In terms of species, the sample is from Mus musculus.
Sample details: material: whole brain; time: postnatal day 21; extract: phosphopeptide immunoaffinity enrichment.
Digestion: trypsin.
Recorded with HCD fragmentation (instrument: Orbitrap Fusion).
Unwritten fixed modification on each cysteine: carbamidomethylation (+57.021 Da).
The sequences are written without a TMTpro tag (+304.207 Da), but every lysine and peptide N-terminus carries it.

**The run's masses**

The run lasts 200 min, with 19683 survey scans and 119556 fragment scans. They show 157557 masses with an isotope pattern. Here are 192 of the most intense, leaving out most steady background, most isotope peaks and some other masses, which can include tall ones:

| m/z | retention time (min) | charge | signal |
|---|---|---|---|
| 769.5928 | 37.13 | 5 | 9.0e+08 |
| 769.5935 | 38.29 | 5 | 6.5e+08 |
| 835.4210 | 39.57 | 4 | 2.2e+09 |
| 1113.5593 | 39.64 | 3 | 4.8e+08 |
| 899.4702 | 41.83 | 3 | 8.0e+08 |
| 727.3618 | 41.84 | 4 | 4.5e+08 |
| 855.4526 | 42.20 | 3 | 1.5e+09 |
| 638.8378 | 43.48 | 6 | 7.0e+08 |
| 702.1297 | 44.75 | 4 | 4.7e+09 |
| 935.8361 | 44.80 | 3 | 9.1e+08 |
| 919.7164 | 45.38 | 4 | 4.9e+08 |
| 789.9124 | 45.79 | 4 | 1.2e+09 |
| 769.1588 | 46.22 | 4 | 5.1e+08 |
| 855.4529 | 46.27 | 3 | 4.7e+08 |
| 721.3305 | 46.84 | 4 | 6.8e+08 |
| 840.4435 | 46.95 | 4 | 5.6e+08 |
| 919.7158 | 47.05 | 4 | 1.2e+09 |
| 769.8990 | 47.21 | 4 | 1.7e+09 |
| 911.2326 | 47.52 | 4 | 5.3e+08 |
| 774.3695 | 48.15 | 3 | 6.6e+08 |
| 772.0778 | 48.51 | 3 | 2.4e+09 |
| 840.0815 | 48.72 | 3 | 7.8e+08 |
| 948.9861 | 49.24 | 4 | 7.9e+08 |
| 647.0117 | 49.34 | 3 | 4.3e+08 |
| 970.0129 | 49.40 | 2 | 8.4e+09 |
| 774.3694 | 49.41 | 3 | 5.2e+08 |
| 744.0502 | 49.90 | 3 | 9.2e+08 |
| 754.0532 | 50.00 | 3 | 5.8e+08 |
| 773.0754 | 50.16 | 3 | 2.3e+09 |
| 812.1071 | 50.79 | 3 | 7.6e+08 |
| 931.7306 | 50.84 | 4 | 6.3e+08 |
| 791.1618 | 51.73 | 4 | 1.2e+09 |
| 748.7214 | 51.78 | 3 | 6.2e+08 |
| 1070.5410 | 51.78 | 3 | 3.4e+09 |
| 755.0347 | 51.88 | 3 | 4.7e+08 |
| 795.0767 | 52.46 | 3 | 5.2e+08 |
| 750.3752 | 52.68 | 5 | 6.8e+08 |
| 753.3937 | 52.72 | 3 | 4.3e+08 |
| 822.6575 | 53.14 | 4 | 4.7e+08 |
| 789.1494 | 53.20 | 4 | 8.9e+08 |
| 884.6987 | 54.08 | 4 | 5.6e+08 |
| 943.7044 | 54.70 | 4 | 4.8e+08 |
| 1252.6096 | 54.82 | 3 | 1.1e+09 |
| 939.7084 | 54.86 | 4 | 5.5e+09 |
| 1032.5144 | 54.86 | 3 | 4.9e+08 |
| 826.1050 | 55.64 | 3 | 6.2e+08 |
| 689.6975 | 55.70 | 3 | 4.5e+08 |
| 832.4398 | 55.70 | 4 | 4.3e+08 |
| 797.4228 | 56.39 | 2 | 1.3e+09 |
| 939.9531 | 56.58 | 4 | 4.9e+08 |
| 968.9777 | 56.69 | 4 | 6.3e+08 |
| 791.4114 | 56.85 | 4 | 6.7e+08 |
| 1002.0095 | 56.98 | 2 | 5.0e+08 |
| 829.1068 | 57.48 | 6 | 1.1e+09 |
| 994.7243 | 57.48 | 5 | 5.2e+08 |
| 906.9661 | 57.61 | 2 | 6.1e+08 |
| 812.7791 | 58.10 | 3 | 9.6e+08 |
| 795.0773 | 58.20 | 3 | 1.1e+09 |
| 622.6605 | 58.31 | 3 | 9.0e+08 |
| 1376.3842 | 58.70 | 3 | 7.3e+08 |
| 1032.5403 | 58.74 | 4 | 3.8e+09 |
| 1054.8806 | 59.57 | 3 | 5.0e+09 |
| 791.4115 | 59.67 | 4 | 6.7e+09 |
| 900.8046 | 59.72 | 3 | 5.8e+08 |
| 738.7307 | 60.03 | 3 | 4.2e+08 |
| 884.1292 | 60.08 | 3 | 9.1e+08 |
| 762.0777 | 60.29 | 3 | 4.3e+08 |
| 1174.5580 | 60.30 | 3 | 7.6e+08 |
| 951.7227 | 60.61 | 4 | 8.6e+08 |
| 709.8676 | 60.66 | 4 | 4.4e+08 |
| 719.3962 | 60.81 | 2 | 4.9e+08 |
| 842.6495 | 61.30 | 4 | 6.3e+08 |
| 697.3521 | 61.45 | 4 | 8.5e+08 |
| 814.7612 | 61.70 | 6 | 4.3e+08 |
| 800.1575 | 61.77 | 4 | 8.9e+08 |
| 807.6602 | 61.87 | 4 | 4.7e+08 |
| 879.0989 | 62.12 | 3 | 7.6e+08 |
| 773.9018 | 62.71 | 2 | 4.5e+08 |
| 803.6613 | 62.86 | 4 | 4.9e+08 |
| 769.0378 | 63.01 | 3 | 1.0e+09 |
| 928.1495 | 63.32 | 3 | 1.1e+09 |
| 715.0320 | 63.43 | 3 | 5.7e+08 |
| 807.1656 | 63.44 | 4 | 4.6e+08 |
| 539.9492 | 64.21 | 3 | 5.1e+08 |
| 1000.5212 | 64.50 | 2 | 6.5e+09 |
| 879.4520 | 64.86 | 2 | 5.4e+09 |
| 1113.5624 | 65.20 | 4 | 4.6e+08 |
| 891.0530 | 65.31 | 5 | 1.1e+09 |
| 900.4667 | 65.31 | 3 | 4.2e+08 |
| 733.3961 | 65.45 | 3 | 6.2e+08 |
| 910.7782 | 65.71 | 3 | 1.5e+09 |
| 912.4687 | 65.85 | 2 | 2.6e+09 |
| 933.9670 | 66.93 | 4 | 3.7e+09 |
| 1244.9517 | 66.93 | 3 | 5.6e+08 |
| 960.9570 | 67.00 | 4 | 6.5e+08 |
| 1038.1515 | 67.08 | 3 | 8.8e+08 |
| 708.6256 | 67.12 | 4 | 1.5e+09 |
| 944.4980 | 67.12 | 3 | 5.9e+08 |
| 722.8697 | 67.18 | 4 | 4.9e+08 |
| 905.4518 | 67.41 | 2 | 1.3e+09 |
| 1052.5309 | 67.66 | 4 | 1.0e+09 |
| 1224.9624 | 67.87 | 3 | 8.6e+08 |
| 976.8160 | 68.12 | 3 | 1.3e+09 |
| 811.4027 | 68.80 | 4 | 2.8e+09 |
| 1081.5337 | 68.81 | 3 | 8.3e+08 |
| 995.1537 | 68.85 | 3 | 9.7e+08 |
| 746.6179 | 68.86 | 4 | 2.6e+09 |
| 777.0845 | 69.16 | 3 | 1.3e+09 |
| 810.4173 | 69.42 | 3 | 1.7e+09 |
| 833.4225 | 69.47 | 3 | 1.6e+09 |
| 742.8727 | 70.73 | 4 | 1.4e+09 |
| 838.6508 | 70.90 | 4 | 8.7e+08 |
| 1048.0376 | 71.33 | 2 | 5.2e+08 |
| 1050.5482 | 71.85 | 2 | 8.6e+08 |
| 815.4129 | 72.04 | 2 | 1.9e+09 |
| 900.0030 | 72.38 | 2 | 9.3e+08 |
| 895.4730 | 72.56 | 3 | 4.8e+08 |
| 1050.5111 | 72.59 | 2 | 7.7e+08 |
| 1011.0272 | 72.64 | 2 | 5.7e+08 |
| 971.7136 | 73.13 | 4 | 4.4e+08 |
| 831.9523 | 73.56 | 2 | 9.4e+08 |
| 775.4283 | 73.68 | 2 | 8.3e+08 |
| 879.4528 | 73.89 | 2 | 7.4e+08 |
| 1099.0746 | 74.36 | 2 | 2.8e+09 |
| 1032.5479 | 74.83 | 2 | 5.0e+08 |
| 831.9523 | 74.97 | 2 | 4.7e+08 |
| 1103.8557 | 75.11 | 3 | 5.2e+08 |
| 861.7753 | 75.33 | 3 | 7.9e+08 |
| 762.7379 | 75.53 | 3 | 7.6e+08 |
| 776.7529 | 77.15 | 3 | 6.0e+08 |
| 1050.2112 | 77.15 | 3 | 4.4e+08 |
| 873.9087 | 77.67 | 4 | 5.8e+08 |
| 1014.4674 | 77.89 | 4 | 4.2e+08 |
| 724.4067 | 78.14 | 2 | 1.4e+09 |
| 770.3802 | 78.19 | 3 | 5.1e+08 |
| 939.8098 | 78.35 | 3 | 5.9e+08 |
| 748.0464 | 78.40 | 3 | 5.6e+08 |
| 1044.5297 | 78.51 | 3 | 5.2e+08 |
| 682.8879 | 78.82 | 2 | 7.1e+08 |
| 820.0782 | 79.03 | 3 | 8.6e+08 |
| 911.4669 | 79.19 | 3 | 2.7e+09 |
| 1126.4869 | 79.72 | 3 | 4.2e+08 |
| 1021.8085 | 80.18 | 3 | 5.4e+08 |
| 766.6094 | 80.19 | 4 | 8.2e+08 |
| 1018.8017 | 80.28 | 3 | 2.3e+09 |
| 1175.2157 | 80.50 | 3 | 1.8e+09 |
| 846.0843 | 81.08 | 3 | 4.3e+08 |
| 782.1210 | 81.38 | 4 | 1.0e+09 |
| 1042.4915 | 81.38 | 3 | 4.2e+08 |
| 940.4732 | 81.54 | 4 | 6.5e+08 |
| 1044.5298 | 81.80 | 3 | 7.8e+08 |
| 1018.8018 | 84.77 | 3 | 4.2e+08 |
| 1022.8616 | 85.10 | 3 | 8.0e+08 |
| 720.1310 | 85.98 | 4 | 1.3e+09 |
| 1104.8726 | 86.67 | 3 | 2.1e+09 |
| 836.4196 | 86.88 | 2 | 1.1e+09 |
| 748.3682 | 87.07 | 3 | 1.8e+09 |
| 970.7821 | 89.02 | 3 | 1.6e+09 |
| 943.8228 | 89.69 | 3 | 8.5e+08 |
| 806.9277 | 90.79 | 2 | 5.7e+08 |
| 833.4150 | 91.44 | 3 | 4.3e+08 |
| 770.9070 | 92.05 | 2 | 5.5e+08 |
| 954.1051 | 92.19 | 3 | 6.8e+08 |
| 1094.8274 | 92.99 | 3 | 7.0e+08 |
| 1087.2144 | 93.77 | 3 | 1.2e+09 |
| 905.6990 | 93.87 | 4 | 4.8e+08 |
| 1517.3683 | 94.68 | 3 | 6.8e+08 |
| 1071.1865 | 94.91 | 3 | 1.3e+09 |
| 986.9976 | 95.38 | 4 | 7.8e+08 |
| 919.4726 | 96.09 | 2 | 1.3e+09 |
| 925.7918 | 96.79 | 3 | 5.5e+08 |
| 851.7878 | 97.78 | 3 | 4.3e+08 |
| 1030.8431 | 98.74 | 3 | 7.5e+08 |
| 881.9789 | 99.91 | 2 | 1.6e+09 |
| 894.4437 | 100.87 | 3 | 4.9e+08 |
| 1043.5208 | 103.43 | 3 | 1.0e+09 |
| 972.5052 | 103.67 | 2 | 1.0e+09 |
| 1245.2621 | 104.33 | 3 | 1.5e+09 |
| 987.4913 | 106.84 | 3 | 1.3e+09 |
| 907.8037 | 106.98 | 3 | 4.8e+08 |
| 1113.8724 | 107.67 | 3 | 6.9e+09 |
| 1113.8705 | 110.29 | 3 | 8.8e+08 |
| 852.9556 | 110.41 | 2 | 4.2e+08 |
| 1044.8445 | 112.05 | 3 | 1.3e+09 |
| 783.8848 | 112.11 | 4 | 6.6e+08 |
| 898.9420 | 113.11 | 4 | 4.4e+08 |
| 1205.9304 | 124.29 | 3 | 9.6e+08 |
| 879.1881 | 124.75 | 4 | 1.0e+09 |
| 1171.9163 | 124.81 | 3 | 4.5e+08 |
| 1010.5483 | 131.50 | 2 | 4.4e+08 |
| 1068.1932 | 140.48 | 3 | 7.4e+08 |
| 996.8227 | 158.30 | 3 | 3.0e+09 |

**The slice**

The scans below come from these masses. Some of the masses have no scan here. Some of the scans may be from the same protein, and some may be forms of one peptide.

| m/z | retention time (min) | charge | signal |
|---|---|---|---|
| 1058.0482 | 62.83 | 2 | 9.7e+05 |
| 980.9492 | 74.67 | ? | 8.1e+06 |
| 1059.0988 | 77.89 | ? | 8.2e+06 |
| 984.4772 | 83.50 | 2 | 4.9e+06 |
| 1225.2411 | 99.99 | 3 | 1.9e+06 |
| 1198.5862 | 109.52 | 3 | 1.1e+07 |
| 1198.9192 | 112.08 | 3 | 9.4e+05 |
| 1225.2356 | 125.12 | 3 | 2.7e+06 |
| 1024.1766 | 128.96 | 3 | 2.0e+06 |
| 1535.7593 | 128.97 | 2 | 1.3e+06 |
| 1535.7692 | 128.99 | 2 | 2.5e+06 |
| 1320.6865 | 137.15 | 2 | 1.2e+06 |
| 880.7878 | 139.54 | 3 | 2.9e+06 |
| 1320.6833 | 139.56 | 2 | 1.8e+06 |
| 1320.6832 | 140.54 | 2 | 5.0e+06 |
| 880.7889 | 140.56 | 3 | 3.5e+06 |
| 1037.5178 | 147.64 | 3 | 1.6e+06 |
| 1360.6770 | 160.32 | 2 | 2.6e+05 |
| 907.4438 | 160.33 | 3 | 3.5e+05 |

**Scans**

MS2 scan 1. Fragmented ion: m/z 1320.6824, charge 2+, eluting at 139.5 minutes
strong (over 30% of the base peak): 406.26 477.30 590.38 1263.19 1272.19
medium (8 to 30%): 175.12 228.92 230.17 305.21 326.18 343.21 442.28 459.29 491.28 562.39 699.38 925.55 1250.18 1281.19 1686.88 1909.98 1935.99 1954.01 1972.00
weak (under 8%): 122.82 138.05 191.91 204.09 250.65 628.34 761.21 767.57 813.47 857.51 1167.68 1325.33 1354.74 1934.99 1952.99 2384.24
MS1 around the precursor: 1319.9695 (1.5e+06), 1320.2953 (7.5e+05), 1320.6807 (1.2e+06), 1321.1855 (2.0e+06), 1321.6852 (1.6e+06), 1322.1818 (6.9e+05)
Annotation: 175.12 y1 +R; 343.21 y3 +PA; 442.28 y4 +V; 628.34 y6 +GE; 699.38 y7 +A; 925.55 y9 +LL; 1167.68 y11 +LE; 406.26 b1 +T; 477.30 b2 +A; 590.38 b3 +L; 326.18 y3-NH3; 1952.99 y20-H3PO4; 459.29 b2-H2O; 857.51 b6-H3PO4; 562.39 a3; 305.21 whole tag
Call: TALPTS[Phospho]GSSTGELELLAGEVPAR, very low; TALPTSGS[Phospho]STGELELLAGEVPAR, very low; TALPT[Phospho]SGSSTGELELLAGEVPAR, very low; TALPTSGSS[Phospho]TGELELLAGEVPAR, very low
Source protein: Epsin-1 (Epn1, Q80VP1)

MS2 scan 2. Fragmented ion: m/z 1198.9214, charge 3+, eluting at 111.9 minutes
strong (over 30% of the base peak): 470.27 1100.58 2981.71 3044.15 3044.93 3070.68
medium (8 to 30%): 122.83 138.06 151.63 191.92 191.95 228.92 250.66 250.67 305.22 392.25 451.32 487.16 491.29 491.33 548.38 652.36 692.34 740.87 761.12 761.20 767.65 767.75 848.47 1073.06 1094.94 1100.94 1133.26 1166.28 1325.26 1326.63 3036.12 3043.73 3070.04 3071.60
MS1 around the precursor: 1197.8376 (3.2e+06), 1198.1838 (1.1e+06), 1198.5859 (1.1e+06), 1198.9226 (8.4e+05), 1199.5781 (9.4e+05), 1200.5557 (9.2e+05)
Annotation: 470.27 y4; 692.34 y13++; 740.87 y14++ +P; 392.25 b1 +S; 1326.63 b11; 848.47 y8-H3PO4; 305.22 whole tag
Call: SPGAFDM[Oxidation]SGVGGSLAESVGSPPPAATPTPT[Phospho]PPTR selected as M+1, very low; SPGAFDM[Oxidation]SGVGGSLAESVGSPPPAATPT[Phospho]PTPPTR selected as M+1, very low
Source protein: Epsin-1 (Epn1, Q80VP1), if the peptide is right

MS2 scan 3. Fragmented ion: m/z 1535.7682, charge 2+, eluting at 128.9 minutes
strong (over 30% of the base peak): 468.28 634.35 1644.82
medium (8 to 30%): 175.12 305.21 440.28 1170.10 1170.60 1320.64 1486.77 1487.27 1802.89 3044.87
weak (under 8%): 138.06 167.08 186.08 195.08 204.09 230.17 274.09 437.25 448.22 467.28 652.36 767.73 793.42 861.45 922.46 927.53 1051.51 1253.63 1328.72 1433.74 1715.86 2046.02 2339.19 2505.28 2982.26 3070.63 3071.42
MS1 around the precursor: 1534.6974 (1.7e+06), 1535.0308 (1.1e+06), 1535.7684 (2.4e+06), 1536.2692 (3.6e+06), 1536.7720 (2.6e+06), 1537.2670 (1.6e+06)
Annotation: 175.12 y1 +R; 437.25 y3 +YV; 793.42 y6 +NLE; 922.46 y7 +E; 1051.51 y8 +E; 1320.64 y11 +PTA; 1433.74 y12 +L; 1644.82 y14 +PN; 1715.86 y15 +A; 1802.89 y16 +S; 2046.02 y19 +GSV; 2339.19 y22 +PPV; 1170.10 y22++; 468.28 b1 +Y; 2505.28 y24-H3PO4; 634.35 b3-H3PO4; 927.53 b6-H3PO4; 1328.72 b11-H3PO4; 440.28 a1; 1486.77 p-H3PO4++; 305.21 whole tag; 1170.60 y22++ 13C; 1487.27 p-H3PO4++ 13C
Call: YPS[Phospho]PPVGSVSAPNLPTAEENLEYVR, high
Source protein: Crk-like protein (Crkl, P47941)

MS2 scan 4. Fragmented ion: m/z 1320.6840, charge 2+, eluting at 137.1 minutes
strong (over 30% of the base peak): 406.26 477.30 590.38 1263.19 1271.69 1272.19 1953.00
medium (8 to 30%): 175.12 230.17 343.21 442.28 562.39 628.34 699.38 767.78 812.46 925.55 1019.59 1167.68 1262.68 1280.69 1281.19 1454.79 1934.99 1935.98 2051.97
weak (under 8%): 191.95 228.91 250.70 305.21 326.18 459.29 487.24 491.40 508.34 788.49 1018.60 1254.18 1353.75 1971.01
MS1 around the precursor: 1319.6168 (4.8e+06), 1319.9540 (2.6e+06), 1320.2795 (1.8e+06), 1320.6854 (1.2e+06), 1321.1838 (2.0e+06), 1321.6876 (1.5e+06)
Annotation: 175.12 y1 +R; 343.21 y3 +PA; 442.28 y4 +V; 628.34 y6 +GE; 699.38 y7 +A; 812.46 y8 +L; 925.55 y9 +L; 1167.68 y11 +LE; 1353.75 y13 +GE; 1454.79 y14 +T; 406.26 b1 +T; 477.30 b2 +A; 590.38 b3 +L; 788.49 b5 +PT; 326.18 y3-NH3; 1953.00 y20-H3PO4; 459.29 b2-H2O; 562.39 a3; 1271.69 p-H3PO4++; 305.21 whole tag; 1272.19 p-H3PO4++ 13C
Call: TALPTS[Phospho]GSSTGELELLAGEVPAR, low; TALPTSGS[Phospho]STGELELLAGEVPAR, very low; TALPTSGSS[Phospho]TGELELLAGEVPAR, very low
Source protein: Epsin-1 (Epn1, Q80VP1)

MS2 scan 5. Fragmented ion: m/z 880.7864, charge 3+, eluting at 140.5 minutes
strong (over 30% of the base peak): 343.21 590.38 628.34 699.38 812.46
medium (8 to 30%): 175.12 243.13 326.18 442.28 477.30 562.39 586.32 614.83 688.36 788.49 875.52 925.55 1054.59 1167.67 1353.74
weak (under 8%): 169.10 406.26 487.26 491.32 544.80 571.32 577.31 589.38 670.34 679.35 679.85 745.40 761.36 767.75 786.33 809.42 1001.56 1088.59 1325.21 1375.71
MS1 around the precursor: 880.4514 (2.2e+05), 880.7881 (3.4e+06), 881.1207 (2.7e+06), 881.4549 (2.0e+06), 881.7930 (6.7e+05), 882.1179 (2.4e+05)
Annotation: 175.12 y1 +R; 343.21 y3 +PA; 442.28 y4 +V; 571.32 y5 +E; 628.34 y6 +G; 699.38 y7 +A; 812.46 y8 +L; 925.55 y9 +L; 1054.59 y10 +E; 1167.67 y11 +L; 1353.74 y13 +GE; 406.26 b1 +T; 477.30 b2 +A; 590.38 b3 +L; 788.49 b5 +PT; 875.52 b6 +S; 326.18 y3-NH3; 1001.56 b8-H3PO4; 1088.59 b9-H3PO4; 1375.71 b12-H3PO4; 562.39 a3; 169.10 int(PA); 243.13 int(EL)
Call: TALPTSGS[Phospho]STGELELLAGEVPAR, medium; TALPTSGSS[Phospho]TGELELLAGEVPAR, very low
Source protein: Epsin-1 (Epn1, Q80VP1)

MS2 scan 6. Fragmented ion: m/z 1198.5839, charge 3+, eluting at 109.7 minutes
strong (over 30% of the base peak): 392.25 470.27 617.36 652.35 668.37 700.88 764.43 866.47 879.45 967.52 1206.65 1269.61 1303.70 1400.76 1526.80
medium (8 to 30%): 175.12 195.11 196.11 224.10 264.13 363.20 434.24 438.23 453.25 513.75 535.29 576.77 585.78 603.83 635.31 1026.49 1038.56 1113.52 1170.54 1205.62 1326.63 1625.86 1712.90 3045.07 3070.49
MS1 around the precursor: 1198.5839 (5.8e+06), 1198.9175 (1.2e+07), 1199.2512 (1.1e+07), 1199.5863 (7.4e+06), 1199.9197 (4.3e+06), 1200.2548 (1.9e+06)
Annotation: 175.12 y1 +R; 470.27 y4 +PPT; 668.37 y6 +PT; 866.47 y8 +PT; 967.52 y9 +T; 1038.56 y10 +A; 1206.65 y12 +PA; 603.83 y12++; 1303.70 y13 +P; 652.35 y13++; 1400.76 y14 +P; 700.88 y14++; 392.25 b1 +S; 617.36 b4 +PGA; 764.43 b5 +F; 879.45 b6 +D; 1026.49 b7 +M[Oxidation]; 1113.52 b8 +S; 1170.54 b9 +G; 1269.61 b10 +V; 1326.63 b11 +G; 453.25 y4-NH3; 1526.80 y16-H3PO4; 1625.86 y17-H3PO4; 1712.90 y18-H3PO4; 1205.62 b10-CH4SO; 195.11 int(PP); 363.20 int(PPPA); 434.24 int(PPPAA); 438.23 int(PPAAT); 535.29 int(PPPAAT)
Call: SPGAFDM[Oxidation]SGVGGSLAESVGS[Phospho]PPPAATPTPTPPTR, high
Source protein: Epsin-1 (Epn1, Q80VP1)

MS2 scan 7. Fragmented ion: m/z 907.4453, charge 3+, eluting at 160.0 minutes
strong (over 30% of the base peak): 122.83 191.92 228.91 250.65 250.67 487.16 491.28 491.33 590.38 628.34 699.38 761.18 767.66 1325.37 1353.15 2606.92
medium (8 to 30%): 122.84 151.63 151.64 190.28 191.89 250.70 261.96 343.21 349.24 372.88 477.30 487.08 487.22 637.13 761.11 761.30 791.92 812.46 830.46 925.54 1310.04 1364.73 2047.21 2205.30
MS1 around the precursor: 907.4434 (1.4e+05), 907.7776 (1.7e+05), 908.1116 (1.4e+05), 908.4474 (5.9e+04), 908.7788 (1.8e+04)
Annotation: 343.21 y3 +PAR; 628.34 y6 +GEV; 699.38 y7 +A; 812.46 y8 +L; 925.54 y9 +L; 477.30 b2 +TA; 590.38 b3 +L
Call: TALPTS[Phospho]GSS[Phospho]TGELELLAGEVPAR, very low; TALPT[Phospho]S[Phospho]GSSTGELELLAGEVPAR, very low; TALPT[Phospho]SGSS[Phospho]TGELELLAGEVPAR, very low; TALPT[Phospho]SGS[Phospho]STGELELLAGEVPAR, very low
Source protein: Epsin-1 (Epn1, Q80VP1), if the peptide is right

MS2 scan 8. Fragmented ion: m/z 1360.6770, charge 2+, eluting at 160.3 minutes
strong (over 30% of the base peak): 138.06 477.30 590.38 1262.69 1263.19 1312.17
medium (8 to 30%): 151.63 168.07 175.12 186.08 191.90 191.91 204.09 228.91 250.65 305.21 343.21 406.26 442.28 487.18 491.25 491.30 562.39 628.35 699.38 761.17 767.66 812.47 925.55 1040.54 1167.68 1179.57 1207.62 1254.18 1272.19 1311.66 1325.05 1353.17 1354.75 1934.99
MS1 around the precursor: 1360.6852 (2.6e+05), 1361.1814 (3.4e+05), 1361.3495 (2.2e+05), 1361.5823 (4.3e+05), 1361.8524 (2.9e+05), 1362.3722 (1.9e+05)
Annotation: 175.12 y1 +R; 343.21 y3 +PA; 442.28 y4 +V; 628.35 y6 +GE; 699.38 y7 +A; 812.47 y8 +L; 925.55 y9 +L; 1167.68 y11 +LE; 406.26 b1 +T; 477.30 b2 +A; 590.38 b3 +L; 562.39 a3; 1311.66 p-H3PO4++; 305.21 whole tag; 1312.17 p-H3PO4++ 13C
Call: TALPTS[Phospho]GSS[Phospho]TGELELLAGEVPAR, very low; TALPT[Phospho]SGSS[Phospho]TGELELLAGEVPAR, very low; TALPTS[Phospho]GS[Phospho]STGELELLAGEVPAR, very low; TALPT[Phospho]SGS[Phospho]STGELELLAGEVPAR, very low
Source protein: Epsin-1 (Epn1, Q80VP1), if the peptide is right

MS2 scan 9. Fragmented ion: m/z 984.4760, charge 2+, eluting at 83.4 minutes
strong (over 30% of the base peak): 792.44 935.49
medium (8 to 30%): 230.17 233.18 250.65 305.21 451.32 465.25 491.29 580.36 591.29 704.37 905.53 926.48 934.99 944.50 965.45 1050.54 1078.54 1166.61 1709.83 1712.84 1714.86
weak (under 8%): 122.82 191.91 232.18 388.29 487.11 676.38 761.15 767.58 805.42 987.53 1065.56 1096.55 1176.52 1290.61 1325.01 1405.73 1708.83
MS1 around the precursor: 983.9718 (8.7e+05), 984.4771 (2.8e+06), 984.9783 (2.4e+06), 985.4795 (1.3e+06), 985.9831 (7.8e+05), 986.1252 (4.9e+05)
Annotation: 451.32 y1 +K; 580.36 y2 +E; 792.44 y4 +PD; 905.53 y5 +L; 1065.56 y6 +C; 1166.61 y7 +T; 465.25 b1 +C; 1176.52 b7; 1405.73 y10-H3PO4; 591.29 b3-H3PO4; 704.37 b4-H3PO4; 805.42 b5-H3PO4; 965.45 b6-H3PO4; 1078.54 b7-H3PO4; 1290.61 b9-H3PO4; 935.49 p-H3PO4++; 305.21 whole tag
Call: CGS[Phospho]LTCLPDEK, high
Source protein: Zinc finger FYVE domain-containing protein (Zfyve9, A2A8R0)

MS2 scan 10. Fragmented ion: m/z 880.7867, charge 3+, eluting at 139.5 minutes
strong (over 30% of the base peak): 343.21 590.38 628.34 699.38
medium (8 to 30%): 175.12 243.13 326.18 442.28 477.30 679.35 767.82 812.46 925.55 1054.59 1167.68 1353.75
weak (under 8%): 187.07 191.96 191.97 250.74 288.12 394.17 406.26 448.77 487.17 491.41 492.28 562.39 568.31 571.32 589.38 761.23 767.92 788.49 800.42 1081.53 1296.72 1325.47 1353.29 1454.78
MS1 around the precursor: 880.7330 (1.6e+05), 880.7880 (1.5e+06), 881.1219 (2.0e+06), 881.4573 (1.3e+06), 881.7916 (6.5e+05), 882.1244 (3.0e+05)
Annotation: 175.12 y1 +R; 343.21 y3 +PA; 442.28 y4 +V; 571.32 y5 +E; 628.34 y6 +G; 699.38 y7 +A; 812.46 y8 +L; 925.55 y9 +L; 1054.59 y10 +E; 1167.68 y11 +L; 1296.72 y12 +E; 1353.75 y13 +G; 1454.78 y14 +T; 406.26 b1 +T; 477.30 b2 +A; 590.38 b3 +L; 788.49 b5 +PT; 326.18 y3-NH3; 1081.53 b8-H2O; 562.39 a3; 187.07 int(GE); 243.13 int(EL); 288.12 int(TGE)
Call: TALPTS[Phospho]GSSTGELELLAGEVPAR, medium; TALPTSGS[Phospho]STGELELLAGEVPAR, very low; TALPTSGSS[Phospho]TGELELLAGEVPAR, very low
Source protein: Epsin-1 (Epn1, Q80VP1)

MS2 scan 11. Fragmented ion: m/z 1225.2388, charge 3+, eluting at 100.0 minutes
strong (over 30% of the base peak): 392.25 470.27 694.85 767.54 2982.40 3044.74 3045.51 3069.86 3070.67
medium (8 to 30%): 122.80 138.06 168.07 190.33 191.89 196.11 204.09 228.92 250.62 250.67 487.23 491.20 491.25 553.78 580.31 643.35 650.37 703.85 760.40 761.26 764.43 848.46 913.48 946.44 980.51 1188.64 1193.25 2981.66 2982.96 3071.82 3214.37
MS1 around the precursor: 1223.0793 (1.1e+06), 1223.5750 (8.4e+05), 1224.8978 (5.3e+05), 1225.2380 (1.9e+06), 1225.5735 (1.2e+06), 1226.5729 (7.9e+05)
Annotation: 470.27 y4; 946.44 y8; 392.25 b1 +S; 764.43 b5; 650.37 y6-H3PO4; 848.46 y8-H3PO4; 1188.64 y12-H3PO4; 643.35 y13-H3PO4++
Call: SPGAFDM[Oxidation]S[Phospho]GVGGSLAESVGSPPPAATPTPT[Phospho]PPTR, very low; SPGAFDM[Oxidation]SGVGGSLAESVGS[Phospho]PPPAATPTPT[Phospho]PPTR, very low; SPGAFDM[Oxidation]SGVGGS[Phospho]LAESVGSPPPAATPTPT[Phospho]PPTR, very low; SPGAFDM[Oxidation]SGVGGSLAES[Phospho]VGSPPPAATPTPT[Phospho]PPTR, very low
Source protein: Epsin-1 (Epn1, Q80VP1), if the peptide is right

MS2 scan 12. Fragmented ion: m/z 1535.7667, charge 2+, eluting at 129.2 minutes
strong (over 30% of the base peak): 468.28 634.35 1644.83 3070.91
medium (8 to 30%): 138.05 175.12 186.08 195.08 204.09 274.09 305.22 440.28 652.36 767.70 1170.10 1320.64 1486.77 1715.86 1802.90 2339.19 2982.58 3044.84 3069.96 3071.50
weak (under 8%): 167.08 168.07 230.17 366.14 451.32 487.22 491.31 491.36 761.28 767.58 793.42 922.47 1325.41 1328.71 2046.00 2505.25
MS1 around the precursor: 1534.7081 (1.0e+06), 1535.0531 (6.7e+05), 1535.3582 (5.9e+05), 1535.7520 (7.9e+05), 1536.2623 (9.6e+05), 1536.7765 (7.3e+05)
Same precursor as scan 3 and at about the same time. The peaks in common include that scan's y7, y11, y14, y15, y16, y19, y22 and y22++.
Annotation: 175.12 y1 +R; 793.42 y6; 922.47 y7 +E; 1320.64 y11; 1644.83 y14 +PNL; 1715.86 y15 +A; 1802.90 y16 +S; 2046.00 y19 +GSV; 2339.19 y22 +PPV; 1170.10 y22++; 468.28 b1 +Y; 2505.25 b21; 634.35 b3-H3PO4; 1328.71 b11-H3PO4; 440.28 a1; 1486.77 p-H3PO4++; 305.22 whole tag
Call: YPS[Phospho]PPVGSVSAPNLPTAEENLEYVR, fairly high
Source protein: Crk-like protein (Crkl, P47941)

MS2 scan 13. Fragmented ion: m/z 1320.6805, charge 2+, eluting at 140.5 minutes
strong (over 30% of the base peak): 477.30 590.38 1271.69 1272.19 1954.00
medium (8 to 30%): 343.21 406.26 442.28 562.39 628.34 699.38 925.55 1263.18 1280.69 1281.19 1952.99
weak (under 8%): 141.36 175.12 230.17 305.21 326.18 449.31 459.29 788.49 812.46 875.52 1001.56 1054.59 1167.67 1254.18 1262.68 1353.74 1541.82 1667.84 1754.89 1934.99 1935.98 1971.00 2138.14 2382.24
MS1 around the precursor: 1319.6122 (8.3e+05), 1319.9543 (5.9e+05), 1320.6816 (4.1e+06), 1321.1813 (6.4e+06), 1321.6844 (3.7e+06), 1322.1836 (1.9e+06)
Annotation: 175.12 y1 +R; 343.21 y3 +PA; 442.28 y4 +V; 628.34 y6 +GE; 699.38 y7 +A; 812.46 y8 +L; 925.55 y9 +L; 1054.59 y10 +E; 1167.67 y11 +L; 1353.74 y13 +GE; 1541.82 y15 +ST; 406.26 b1 +T; 477.30 b2 +A; 590.38 b3 +L; 788.49 b5 +PT; 875.52 b6 +S; 326.18 y3-NH3; 1754.89 y18-H3PO4; 1952.99 y20-H3PO4; 459.29 b2-H2O; 1001.56 b8-H3PO4; 449.31 a2; 562.39 a3; 1271.69 p-H3PO4++; 305.21 whole tag; 1272.19 p-H3PO4++ 13C; 1954.00 y20-H3PO4 13C
Call: TALPTSGS[Phospho]STGELELLAGEVPAR, fairly high
Source protein: Epsin-1 (Epn1, Q80VP1)

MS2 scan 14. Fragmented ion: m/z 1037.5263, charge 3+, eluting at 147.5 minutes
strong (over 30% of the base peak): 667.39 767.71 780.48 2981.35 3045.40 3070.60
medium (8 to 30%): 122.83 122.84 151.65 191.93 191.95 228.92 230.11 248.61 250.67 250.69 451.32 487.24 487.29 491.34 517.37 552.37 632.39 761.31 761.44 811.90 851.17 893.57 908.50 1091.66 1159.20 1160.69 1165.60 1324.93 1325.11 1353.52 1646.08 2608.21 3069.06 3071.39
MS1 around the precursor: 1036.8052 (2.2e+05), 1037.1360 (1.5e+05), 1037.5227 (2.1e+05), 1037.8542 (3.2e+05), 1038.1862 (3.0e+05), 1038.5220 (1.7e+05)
Annotation: 451.32 y1 +K; 552.37 y2 +T; 667.39 y3 +D; 780.48 y4 +L; 893.57 y5 +L; 1091.66 y7 +PT; 517.37 b2 +VL; 632.39 b3 +D; 761.44 b4 +E; 908.50 b5 +F; 1165.60 b7 +EQ; 1160.69 y8-H3PO4
Call: VLDEFEQNEDETVS[Phospho]PTLLDTK, fairly high
Source protein: Zinc finger FYVE domain-containing protein (Zfyve9, A2A8R0)

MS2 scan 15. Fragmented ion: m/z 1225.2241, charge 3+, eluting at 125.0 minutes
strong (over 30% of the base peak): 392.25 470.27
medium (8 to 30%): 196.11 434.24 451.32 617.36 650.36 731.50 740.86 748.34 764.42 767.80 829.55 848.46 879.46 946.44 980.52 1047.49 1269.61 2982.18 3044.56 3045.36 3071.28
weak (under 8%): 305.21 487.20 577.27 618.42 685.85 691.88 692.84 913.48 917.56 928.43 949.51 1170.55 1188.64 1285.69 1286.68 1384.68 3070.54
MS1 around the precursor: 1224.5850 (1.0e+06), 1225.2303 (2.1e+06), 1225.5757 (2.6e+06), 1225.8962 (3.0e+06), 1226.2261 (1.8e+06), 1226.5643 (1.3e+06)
Against scan 6, the neutral mass is about 79.92 Da heavier. The peaks in common include scan 6's b1, b4, b5, b6, b9, b10 and y4.
Annotation: 470.27 y4; 748.34 y6 +PT[Phospho]; 946.44 y8 +PT; 1047.49 y9 +T; 740.86 y14++; 392.25 b1 +S; 617.36 b4 +PGA; 764.42 b5 +F; 879.46 b6 +D; 1170.55 b9 +M[Oxidation]SG; 1269.61 b10 +V; 650.36 y6-H3PO4; 848.46 y8-H3PO4; 928.43 y8-H2O; 949.51 y9-H3PO4; 1188.64 y12-H3PO4; 1285.69 y13-H3PO4; 691.88 y14-H3PO4++; 434.24 int(PPPAA); 305.21 whole tag
Call: SPGAFDM[Oxidation]SGVGGSLAESVGS[Phospho]PPPAATPTPT[Phospho]PPTR, low; SPGAFDM[Oxidation]SGVGGS[Phospho]LAESVGSPPPAATPTPT[Phospho]PPTR, very low; SPGAFDM[Oxidation]SGVGGSLAES[Phospho]VGSPPPAATPTPT[Phospho]PPTR, very low
Source protein: Epsin-1 (Epn1, Q80VP1)

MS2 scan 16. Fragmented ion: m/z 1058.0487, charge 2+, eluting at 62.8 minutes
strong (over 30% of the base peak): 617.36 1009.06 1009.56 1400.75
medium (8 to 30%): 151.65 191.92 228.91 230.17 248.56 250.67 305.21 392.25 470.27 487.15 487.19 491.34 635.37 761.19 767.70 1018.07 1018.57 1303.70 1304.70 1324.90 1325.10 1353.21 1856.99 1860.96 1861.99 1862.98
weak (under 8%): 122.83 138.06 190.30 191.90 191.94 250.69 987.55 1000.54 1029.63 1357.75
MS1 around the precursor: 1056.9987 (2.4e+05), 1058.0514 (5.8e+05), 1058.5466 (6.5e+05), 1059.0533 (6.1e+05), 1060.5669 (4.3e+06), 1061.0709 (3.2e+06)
Relative to scan 6, this peptide measures about 1478.65 Da lighter. The peaks in common include that scan's b1, y4, y13 and y14.
Annotation: 470.27 y4; 1303.70 y13; 1400.75 y14 +P; 392.25 b1 +S; 617.36 b4-H3PO4; 1009.06 p-H3PO4++; 305.21 whole tag; 1009.56 p-H3PO4++ 13C; 1304.70 y13 13C
Call: SVGS[Phospho]PPPAATPTPTPPTR, low
Source protein: Epsin-1 (Epn1, Q80VP1), if the peptide is right

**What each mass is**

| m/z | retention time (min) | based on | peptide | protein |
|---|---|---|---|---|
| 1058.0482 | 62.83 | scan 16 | SVGS[Phospho]PPPAATPTPTPPTR (uncertain) | Epn1, if the peptide is right |
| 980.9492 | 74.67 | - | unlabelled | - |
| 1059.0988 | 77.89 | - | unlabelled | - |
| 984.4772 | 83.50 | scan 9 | CGS[Phospho]LTCLPDEK | Zfyve9 |
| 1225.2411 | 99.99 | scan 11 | SPGAFDM[Oxidation]S[Phospho]GVGGSLAESVGSPPPAATPTPT[Phospho]PPTR (only a guess) | Epn1, if the peptide is right |
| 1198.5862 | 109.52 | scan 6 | SPGAFDM[Oxidation]SGVGGSLAESVGS[Phospho]PPPAATPTPTPPTR | Epn1 |
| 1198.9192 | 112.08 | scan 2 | SPGAFDM[Oxidation]SGVGGSLAESVGSPPPAATPTPT[Phospho]PPTR selected as M+1 (only a guess) | Epn1, if the peptide is right |
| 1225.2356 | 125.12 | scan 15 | SPGAFDM[Oxidation]SGVGGSLAESVGS[Phospho]PPPAATPTPT[Phospho]PPTR (site uncertain) | Epn1 |
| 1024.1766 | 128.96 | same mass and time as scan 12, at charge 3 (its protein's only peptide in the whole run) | YPS[Phospho]PPVGSVSAPNLPTAEENLEYVR | Crkl (rests on one peptide) |
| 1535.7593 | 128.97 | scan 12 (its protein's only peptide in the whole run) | YPS[Phospho]PPVGSVSAPNLPTAEENLEYVR | Crkl (rests on one peptide) |
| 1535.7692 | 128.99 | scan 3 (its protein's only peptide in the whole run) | YPS[Phospho]PPVGSVSAPNLPTAEENLEYVR | Crkl (rests on one peptide) |
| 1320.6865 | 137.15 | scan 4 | TALPTS[Phospho]GSSTGELELLAGEVPAR (site uncertain) | Epn1 |
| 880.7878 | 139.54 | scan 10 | TALPTS[Phospho]GSSTGELELLAGEVPAR (site uncertain) | Epn1 |
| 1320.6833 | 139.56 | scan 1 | TALPTS[Phospho]GSSTGELELLAGEVPAR (site uncertain) | Epn1 |
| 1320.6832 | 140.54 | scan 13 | TALPTSGS[Phospho]STGELELLAGEVPAR | Epn1 |
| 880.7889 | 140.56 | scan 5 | TALPTSGS[Phospho]STGELELLAGEVPAR (site uncertain) | Epn1 |
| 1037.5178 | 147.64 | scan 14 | VLDEFEQNEDETVS[Phospho]PTLLDTK | Zfyve9 |
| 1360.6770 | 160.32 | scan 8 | TALPTS[Phospho]GSS[Phospho]TGELELLAGEVPAR (only a guess) | Epn1, if the peptide is right |
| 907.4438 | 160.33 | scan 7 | TALPTS[Phospho]GSS[Phospho]TGELELLAGEVPAR (only a guess) | Epn1, if the peptide is right |

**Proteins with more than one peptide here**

- Scans 1, 4, 5, 6, 10, 13 and 15: 2 peptides of Epsin-1 (Epn1, Q80VP1). These scans cover residues 411-467 of its 575 residues. Scans 2, 7, 8, 11 and 16 may belong here too.
- Scans 9 and 14: 2 peptides of Zinc finger FYVE domain-containing protein (Zfyve9, A2A8R0). These scans cover residues 15-35 and 135-145 of its 1397 residues.